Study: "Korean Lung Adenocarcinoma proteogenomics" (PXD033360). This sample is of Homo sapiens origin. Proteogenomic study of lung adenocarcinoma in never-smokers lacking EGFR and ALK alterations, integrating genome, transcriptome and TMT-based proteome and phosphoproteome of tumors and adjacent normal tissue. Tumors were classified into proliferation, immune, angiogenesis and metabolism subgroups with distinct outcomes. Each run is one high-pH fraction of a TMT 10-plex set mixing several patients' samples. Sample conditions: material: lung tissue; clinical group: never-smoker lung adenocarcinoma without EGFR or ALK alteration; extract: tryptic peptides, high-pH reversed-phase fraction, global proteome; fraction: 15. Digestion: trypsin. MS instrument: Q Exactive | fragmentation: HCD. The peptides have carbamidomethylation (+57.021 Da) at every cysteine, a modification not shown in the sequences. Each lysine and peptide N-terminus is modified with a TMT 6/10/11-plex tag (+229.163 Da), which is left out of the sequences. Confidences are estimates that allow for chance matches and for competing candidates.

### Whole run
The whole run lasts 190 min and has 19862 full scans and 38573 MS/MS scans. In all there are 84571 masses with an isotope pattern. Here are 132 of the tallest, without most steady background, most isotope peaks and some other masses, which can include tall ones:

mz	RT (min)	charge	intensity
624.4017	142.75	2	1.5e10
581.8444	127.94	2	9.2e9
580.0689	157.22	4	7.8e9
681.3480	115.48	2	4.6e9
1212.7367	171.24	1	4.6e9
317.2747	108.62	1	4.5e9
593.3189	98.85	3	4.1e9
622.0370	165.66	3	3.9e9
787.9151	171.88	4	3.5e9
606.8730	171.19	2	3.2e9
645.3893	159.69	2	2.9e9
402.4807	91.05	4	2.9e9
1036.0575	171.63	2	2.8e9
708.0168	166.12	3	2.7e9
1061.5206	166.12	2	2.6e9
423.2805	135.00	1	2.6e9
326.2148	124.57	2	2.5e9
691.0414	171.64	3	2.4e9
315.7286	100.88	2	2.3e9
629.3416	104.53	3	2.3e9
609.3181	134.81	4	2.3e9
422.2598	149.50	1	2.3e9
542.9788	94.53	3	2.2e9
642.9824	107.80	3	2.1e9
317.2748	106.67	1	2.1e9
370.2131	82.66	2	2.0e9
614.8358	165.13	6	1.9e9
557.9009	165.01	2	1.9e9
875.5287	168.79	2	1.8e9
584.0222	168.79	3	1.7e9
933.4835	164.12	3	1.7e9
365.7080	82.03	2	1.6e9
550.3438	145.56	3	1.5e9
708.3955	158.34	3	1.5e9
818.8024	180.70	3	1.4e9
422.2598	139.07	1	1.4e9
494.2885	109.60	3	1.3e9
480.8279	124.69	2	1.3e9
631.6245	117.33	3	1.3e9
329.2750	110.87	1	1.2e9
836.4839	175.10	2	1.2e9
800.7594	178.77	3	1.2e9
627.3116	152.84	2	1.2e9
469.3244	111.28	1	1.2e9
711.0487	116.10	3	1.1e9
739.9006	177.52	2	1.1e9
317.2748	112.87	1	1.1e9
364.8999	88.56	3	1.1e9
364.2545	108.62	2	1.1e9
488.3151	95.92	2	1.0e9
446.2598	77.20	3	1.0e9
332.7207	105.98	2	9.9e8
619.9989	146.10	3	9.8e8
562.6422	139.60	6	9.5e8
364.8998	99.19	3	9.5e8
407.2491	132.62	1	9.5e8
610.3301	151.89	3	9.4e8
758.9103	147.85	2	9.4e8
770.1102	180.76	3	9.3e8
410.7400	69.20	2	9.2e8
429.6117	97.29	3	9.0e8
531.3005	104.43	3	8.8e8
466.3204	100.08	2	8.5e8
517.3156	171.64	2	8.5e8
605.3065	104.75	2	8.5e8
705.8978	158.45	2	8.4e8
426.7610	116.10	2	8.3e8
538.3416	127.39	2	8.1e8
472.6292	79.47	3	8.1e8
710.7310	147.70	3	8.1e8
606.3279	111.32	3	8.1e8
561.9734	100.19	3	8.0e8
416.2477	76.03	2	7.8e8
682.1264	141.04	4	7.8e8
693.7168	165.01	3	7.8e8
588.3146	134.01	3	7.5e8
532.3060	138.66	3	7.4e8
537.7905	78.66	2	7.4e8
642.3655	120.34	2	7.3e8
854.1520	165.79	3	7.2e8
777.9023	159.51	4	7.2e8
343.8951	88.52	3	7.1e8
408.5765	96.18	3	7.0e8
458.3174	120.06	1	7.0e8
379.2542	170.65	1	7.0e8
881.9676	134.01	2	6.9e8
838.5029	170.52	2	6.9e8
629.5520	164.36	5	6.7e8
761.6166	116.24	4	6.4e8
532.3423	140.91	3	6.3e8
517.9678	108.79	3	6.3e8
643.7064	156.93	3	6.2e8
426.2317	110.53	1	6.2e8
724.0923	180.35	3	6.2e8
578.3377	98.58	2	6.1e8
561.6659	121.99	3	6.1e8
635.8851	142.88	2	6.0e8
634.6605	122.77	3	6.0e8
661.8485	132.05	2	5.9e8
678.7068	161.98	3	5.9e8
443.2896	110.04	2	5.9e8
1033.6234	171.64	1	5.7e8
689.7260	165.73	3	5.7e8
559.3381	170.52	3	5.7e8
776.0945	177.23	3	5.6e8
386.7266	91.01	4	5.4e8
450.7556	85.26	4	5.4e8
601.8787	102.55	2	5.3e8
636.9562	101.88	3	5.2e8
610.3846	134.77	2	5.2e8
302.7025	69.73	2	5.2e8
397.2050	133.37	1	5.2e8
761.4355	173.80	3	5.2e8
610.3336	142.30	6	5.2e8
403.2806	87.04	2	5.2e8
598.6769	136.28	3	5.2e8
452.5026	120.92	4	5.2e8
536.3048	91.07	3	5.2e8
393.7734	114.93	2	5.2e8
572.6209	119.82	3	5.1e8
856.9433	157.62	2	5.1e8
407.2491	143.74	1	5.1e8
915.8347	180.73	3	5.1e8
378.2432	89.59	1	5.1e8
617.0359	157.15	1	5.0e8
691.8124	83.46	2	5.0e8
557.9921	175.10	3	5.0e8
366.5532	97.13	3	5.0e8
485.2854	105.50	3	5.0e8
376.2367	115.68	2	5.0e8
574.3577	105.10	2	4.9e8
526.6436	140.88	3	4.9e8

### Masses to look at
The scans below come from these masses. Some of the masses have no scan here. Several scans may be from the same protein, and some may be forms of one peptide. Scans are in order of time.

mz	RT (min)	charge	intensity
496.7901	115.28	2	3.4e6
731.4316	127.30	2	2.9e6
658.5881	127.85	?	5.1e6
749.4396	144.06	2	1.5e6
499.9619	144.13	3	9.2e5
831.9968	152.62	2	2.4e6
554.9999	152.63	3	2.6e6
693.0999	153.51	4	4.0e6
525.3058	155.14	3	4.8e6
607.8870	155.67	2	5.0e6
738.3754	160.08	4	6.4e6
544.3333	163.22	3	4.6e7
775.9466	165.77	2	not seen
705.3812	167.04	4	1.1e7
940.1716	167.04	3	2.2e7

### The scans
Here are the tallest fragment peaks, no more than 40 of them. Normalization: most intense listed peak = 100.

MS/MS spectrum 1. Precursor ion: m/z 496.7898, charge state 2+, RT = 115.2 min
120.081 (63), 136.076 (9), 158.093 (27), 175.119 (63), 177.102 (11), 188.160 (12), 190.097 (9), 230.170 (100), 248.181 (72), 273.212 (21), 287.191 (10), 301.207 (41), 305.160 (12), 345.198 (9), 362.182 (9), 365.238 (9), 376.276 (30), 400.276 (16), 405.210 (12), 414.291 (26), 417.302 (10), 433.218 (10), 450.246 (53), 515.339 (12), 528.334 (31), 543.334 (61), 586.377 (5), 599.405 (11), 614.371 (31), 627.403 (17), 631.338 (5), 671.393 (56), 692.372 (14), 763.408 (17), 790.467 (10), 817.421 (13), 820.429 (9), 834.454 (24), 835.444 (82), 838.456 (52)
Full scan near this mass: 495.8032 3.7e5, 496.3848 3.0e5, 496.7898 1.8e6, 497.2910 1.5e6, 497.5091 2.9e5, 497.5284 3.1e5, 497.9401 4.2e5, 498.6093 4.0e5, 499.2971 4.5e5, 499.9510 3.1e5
Identified fragments: y1+ +R = 175.119, y4+ +AGF = 450.246, y6+ +IE = 692.372, b1+ +A = 301.207, b2+ +I = 414.291, b3+ +E = 543.334, b4+ +A = 614.371, b5+ +G = 671.393, y1-NH3+ = 158.093, y2-NH3+ = 305.160, y3-NH3+ = 362.182, y4-NH3+ = 433.218, a1+ = 273.212, a3+ = 515.339, a4+ = 586.377, imm. F = 120.081, cleaved tag = 230.170
Candidate peptides:
1) AIEAGFR [very strong, 99%]
Protein: Aldo-keto reductase family 1 member C1 (AKR1C1, Q04828) (or a close relative)

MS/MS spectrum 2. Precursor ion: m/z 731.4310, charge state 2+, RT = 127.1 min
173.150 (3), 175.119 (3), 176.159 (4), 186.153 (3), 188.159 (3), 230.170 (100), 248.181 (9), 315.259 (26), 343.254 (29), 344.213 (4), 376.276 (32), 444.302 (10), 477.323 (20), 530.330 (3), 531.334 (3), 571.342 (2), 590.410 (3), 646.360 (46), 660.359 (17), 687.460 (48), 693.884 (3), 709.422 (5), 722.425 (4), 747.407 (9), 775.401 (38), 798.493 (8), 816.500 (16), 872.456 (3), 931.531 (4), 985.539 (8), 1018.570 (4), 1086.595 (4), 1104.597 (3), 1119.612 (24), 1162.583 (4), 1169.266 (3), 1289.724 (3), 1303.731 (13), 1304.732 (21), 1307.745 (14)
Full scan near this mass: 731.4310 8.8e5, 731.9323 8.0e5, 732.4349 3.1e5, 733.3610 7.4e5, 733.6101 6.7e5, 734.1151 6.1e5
Identified fragments: y1+ +K = 376.276, y2+ +T = 477.323, y3+ +L = 590.410, y4+ +P = 687.460, y5+ +E = 816.500, y6+ +D = 931.531, y7+ +S = 1018.570, y8+ +T = 1119.612, b1+ +I = 343.254, b2+ +T = 444.302, b3+ +S = 531.334, b4+ +D = 646.360, b5+ +E = 775.401, b6+ +P = 872.456, b7+ +L = 985.539, b8+ +T = 1086.595, y5-H2O+ = 798.493, a1+ = 315.259, a5+ = 747.407, parent-H2O++ = 722.425, cleaved tag = 230.170
Candidate peptides:
1) ITSDEPLTK [very strong, 99%]
Protein: Ataxin-10 (ATXN10, Q9UBB4)

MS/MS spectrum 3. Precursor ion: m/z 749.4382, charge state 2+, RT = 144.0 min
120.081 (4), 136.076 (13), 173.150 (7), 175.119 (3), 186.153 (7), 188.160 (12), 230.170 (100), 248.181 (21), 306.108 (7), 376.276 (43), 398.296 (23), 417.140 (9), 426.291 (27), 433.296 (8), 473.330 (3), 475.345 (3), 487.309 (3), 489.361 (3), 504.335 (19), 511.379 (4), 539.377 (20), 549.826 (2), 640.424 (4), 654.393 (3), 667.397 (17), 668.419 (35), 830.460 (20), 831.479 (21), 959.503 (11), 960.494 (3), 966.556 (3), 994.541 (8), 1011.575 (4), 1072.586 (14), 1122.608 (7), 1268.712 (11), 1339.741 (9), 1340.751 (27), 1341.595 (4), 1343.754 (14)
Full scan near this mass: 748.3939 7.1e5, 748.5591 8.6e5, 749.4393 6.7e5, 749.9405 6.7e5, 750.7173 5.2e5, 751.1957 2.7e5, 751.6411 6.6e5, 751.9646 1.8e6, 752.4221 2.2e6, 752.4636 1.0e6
Identified fragments: y1+ +K = 376.276, y2+ +Q = 504.335, y3+ +Y = 667.397, y4+ +Y = 830.460, y5+ +E = 959.503, y6+ +L = 1072.586, b2+ +PV = 426.291, b3+ +L = 539.377, b4+ +E = 668.419, b5+ +Y = 831.479, b6+ +Y = 994.541, b7+ +Q = 1122.608, y2-NH3+ = 487.309, a2+ = 398.296, a3+ = 511.379, a4+ = 640.424, a6+ = 966.556, imm. Y = 136.076, cleaved tag = 230.170
Candidate peptides:
1) PVLEYYQK [very strong, 99%]
Protein: GTP:AMP phosphotransferase AK3, mitochondrial (AK3, Q9UIJ7)

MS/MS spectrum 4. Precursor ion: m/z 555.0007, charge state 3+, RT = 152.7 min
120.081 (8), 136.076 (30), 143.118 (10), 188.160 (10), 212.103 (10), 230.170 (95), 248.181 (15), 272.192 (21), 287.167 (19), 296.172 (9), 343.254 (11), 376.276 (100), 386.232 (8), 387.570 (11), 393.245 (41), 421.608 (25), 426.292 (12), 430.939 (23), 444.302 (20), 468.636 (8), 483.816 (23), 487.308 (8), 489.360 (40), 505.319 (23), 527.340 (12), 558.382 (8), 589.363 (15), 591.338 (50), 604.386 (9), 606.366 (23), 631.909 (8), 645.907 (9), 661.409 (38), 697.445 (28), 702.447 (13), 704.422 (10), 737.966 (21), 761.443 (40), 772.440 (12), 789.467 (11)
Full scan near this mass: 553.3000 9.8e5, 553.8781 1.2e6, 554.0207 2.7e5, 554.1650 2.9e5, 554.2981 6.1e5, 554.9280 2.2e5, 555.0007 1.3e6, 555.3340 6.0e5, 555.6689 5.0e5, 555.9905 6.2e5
Identified fragments: y1+ +K = 376.276, y2+ +L = 489.360, y3+ +D = 604.386, y4+ +G = 661.409, y5+ +Q = 789.467, b1+ +I = 343.254, b2+ +T = 444.302, b3+ +M[Oxidation] = 591.338, b4+ +L = 704.422, b5+ +G = 761.443, y5-NH3+ = 772.440, y5-H2O++ = 386.232, b2-H2O+ = 426.292, b3-CH4SO+ = 527.340, b5-CH4SO+ = 697.445, cleaved tag = 230.170
Candidate peptides:
1) ITM[Oxidation]LGIQGDLK [very strong, 99%]
Protein: Tissue alpha-L-fucosidase (FUCA1, P04066)

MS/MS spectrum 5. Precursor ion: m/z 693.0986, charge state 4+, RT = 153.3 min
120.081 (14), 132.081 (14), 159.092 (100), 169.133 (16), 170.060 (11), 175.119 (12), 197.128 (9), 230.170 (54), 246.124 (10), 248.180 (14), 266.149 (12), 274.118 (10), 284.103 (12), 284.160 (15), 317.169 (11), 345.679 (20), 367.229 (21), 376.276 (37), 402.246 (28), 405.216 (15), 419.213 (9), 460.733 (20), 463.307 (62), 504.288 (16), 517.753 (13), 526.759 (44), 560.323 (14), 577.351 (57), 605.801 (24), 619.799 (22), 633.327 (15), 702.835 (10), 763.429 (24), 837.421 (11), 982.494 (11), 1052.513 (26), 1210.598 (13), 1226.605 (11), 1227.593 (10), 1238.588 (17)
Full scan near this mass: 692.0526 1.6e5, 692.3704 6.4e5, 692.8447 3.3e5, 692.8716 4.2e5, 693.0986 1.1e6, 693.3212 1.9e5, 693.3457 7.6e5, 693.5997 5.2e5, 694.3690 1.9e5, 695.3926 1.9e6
Identified fragments: y1+ +K = 376.276, y2+ +S = 463.307, y3+ +N = 577.351, y4+ +W = 763.429, b1+ +H = 367.229, b2+ +H = 504.288, b3+ +E = 633.327, b3++ = 317.169, b4++ +G = 345.679, b5+ +F = 837.421, b5++ = 419.213, b7+ +TN = 1052.513, b7++ = 526.759, b8+ +W = 1238.588, b8++ = 619.799, y3-NH3+ = 560.323, b6-H2O++ = 460.733, b7-H2O++ = 517.753, b10-H2O++ = 702.835, a8+ = 1210.598, int(PV-CO) = 169.133, int(PV) = 197.128, int(SW-CO) = 246.124, int(SPV-H2O) = 266.149, int(SW) = 274.118, int(SPV) = 284.160, imm. F = 120.081, imm. W = 159.092, cleaved tag = 230.170
Candidate peptides:
1) HHEGFTNWPSPVSWNWNSK as its M+1 isotope [very strong, 98%]
Protein: Tissue alpha-L-fucosidase (FUCA1, P04066)

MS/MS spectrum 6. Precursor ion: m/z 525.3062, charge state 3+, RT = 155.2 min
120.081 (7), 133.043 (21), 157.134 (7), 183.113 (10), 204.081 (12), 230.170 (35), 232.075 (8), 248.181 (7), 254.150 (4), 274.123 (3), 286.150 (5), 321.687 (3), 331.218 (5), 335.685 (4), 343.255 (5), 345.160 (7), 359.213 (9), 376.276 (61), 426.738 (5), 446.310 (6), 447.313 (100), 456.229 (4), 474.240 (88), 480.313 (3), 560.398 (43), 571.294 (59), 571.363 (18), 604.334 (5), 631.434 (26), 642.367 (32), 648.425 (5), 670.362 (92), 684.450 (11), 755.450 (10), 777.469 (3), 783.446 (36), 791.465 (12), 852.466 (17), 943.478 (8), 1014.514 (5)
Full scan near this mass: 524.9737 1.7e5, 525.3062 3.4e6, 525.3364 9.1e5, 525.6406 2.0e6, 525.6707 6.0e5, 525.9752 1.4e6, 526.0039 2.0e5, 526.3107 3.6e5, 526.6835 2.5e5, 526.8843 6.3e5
Identified fragments: y1+ +K = 376.276, y2+ +A = 447.313, y3+ +L = 560.398, y4+ +A = 631.434, y5+ +C = 791.465, b1+ +E = 359.213, b2+ +D = 474.240, b3+ +P = 571.294, b4+ +V = 670.362, b5+ +L = 783.446, b6+ +C = 943.478, b7+ +A = 1014.514, b2-H2O+ = 456.229, a1+ = 331.218, a4+ = 642.367, a5+ = 755.450, int(CA-CO) = 204.081, int(CA) = 232.075, int(LC) = 274.123, int(LCA) = 345.160, imm. C(cam) = 133.043, cleaved tag = 230.170
Candidate peptides:
1) EDPVLCALAK [very strong, 99%]
Protein: Aldo-keto reductase family 1 member C1 (AKR1C1, Q04828) (or a close relative)

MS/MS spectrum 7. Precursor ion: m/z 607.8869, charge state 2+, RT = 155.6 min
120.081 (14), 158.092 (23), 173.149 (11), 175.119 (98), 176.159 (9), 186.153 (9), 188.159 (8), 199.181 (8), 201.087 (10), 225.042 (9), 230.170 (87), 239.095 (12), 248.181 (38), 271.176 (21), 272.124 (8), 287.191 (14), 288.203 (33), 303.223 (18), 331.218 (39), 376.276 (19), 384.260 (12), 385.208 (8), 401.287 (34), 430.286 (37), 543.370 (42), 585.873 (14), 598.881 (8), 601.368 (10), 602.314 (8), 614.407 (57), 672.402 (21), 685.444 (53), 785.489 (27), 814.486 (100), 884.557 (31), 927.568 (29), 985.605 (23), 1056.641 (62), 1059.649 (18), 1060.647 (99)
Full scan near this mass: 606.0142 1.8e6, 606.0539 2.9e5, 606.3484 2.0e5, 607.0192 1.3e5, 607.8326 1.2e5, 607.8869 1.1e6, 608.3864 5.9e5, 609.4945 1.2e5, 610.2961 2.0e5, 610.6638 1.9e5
Identified fragments: y1+ +R = 175.119, y2+ +L = 288.203, y3+ +L = 401.287, y5+ +AE = 601.368, y6+ +A = 672.402, y7+ +L = 785.489, y8+ +V = 884.557, b1+ +T = 331.218, b2+ +V = 430.286, b3+ +L = 543.370, b4+ +A = 614.407, b5+ +A = 685.444, b6+ +E = 814.486, b7+ +L = 927.568, y1-NH3+ = 158.092, y2-NH3+ = 271.176, y3-NH3+ = 384.260, a1+ = 303.223, parent-H2O++ = 598.881, int(AE) = 201.087, int(AAE) = 272.124, int(LAAE) = 385.208, cleaved tag = 230.170
Candidate peptides:
1) TVLAAELLR [very strong, 99%]
Protein: T-complex protein 1 subunit beta (CCT2, P78371)

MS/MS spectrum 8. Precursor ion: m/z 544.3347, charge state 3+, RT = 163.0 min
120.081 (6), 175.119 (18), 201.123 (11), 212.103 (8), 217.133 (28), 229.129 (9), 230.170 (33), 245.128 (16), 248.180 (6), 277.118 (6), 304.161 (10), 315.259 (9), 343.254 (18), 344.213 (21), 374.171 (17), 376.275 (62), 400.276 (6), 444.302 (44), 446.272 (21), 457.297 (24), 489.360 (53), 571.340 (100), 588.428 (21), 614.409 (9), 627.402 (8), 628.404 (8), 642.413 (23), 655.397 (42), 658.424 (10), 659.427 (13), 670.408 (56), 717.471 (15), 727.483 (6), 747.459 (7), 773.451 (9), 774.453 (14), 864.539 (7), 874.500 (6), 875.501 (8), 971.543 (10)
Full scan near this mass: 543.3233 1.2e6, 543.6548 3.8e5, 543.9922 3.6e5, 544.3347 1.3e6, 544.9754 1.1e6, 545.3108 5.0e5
Identified fragments: y1+ +K = 376.275, y2+ +I = 489.360, y3+ +V = 588.428, y4+ +E = 717.471, y5+ +F = 864.539, b1+ +N = 344.213, b2+ +L = 457.297, b3+ +N = 571.340, b4+ +V = 670.408, a4+ = 642.413, int(PF-CO) = 217.133, int(PF) = 245.128, int(FE) = 277.118, int(PFE) = 374.171, imm. F = 120.081, cleaved tag = 230.170
Candidate peptides:
1) NLNVPFEVIK [very strong, 99%]
Protein: GTP:AMP phosphotransferase AK3, mitochondrial (AK3, Q9UIJ7)

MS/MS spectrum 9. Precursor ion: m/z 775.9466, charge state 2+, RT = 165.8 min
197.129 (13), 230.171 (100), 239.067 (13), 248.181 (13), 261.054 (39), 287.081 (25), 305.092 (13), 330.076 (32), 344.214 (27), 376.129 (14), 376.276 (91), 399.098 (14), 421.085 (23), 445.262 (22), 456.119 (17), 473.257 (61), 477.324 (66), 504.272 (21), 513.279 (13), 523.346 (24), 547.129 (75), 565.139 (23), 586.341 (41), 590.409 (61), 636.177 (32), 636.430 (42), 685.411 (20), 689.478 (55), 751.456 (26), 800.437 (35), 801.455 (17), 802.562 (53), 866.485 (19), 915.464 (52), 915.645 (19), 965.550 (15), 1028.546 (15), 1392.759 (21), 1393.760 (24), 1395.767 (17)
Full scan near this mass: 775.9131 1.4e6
Identified fragments: y1+ +K = 376.276, y2+ +F = 523.346, y3+ +L = 636.430, y4+ +D = 751.456, y5+ +D = 866.485, y6+ +V = 965.550, b1+ +N = 344.214, b2+ +E = 473.257, b3+ +L = 586.341, b4+ +V = 685.411, b5+ +D = 800.437, b6+ +D = 915.464, b7+ +L = 1028.546, a2+ = 445.262, cleaved tag = 230.171
Candidate peptides:
1) NELVDDLFK [very strong, 99%]
Protein: NSFL1 cofactor p47 (NSFL1C, Q9UNZ2)

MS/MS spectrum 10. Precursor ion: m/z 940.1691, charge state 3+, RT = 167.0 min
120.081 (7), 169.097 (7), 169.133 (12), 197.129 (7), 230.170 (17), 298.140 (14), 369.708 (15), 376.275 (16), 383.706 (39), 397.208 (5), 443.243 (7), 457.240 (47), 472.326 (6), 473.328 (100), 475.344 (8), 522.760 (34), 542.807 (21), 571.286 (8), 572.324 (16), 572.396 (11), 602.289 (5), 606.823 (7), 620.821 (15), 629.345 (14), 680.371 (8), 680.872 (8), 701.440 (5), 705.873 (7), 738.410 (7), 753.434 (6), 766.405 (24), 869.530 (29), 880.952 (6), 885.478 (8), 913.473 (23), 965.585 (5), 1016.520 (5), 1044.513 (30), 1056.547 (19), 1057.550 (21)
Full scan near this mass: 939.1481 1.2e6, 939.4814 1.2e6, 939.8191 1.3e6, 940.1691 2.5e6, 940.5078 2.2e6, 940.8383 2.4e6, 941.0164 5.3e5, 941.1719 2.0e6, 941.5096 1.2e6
Identified fragments: y1+ +K = 376.275, y2+ +P = 473.328, y3+ +V = 572.396, y4+ +E = 701.440, y6+ +PA = 869.530, b3+ +LND = 572.324, b4+ +G = 629.345, b5+ +H = 766.405, b5++ = 383.706, b6+ +F = 913.473, b6++ = 457.240, b7+ +M = 1044.513, b7++ = 522.760, b8++ +P = 571.286, b9++ +V = 620.821, b11++ +LG = 705.873, a5+ = 738.410, a6+ = 885.478, a7+ = 1016.520, int(AP) = 169.097, int(PV-CO) = 169.133, int(PV) = 197.129, int(PAE) = 298.140, int(PAEV) = 397.208, imm. F = 120.081, cleaved tag = 230.170
Candidate peptides:
1) LNDGHFMPVLGFGTYAPAEVPK [very strong, 99%]
Protein: Aldo-keto reductase family 1 member C1 (AKR1C1, Q04828) (or a close relative)

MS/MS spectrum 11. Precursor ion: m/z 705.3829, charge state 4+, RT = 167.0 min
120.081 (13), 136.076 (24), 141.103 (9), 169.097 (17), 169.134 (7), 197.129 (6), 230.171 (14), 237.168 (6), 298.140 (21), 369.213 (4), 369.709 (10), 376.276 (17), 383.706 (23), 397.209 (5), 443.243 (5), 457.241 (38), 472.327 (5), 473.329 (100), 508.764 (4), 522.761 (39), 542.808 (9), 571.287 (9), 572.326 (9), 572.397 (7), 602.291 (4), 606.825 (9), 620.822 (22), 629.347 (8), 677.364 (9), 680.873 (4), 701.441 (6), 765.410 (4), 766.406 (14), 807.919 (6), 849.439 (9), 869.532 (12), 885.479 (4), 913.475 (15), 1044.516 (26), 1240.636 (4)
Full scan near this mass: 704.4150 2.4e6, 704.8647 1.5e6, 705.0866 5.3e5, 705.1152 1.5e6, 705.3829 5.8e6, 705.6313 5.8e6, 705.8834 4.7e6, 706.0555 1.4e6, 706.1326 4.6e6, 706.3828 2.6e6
Same neutral mass as scan 10, in a different charge state and at about the same time. Recurring here: that scan's b7++, b8++, b9++, y1+, y2+, y3+, y4+ and y6+.
Identified fragments: y1+ +K = 376.276, y2+ +P = 473.329, y2++ = 237.168, y3+ +V = 572.397, y4+ +E = 701.441, y6+ +PA = 869.532, b3+ +LND = 572.326, b4+ +G = 629.347, b5+ +H = 766.406, b5++ = 383.706, b6+ +F = 913.475, b6++ = 457.241, b7+ +M = 1044.516, b7++ = 522.761, b8++ +P = 571.287, b9+ +V = 1240.636, b9++ = 620.822, b10++ +L = 677.364, b13++ +GFG = 807.919, b14-H2O++ = 849.439, a6+ = 885.479, int(AP-CO) = 141.103, int(AP) = 169.097, int(PV-CO) = 169.134, int(PV) = 197.129, int(PAE) = 298.140, int(PAEV) = 397.209, imm. F = 120.081, imm. Y = 136.076, cleaved tag = 230.171
Candidate peptides:
1) LNDGHFMPVLGFGTYAPAEVPK [very strong, 99%]
Protein: Aldo-keto reductase family 1 member C1 (AKR1C1, Q04828) (or a close relative)

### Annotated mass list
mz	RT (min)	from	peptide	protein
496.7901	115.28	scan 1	AIEAGFR	AKR1C1 (or a close relative)
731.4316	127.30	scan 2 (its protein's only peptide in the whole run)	ITSDEPLTK	ATXN10 (rests on one peptide)
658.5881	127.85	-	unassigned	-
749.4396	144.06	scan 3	PVLEYYQK	AK3
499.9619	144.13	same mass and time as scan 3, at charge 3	PVLEYYQK	AK3
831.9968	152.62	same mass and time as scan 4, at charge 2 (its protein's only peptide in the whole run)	ITM[Oxidation]LGIQGDLK	FUCA1 (rests on one peptide)
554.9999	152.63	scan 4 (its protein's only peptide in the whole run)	ITM[Oxidation]LGIQGDLK	FUCA1 (rests on one peptide)
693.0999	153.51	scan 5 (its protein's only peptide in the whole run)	HHEGFTNWPSPVSWNWNSK as its M+1 isotope	FUCA1 (rests on one peptide)
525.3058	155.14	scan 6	EDPVLCALAK	AKR1C1 (or a close relative)
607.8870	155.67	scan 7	TVLAAELLR	CCT2
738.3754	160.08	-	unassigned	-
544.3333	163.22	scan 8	NLNVPFEVIK	AK3
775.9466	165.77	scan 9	NELVDDLFK	NSFL1C
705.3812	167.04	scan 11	LNDGHFMPVLGFGTYAPAEVPK	AKR1C1 (or a close relative)
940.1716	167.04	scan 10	LNDGHFMPVLGFGTYAPAEVPK	AKR1C1 (or a close relative)

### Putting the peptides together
- Scans 1, 6, 10 and 11: 3 peptides of Aldo-keto reductase family 1 member C1 (AKR1C1, Q04828). These scans cover residues 10-31, 41-47 and 237-246 of its 323 residues. Each could also come from a close relative.
- Scans 3 and 8: 2 peptides of GTP:AMP phosphotransferase AK3, mitochondrial (AK3, Q9UIJ7). These scans cover residues 113-122 and 182-189 of its 227 residues.
- Scans 4 and 5: 2 peptides of Tissue alpha-L-fucosidase (FUCA1, P04066). These scans cover residues 138-156 and 421-431 of its 466 residues.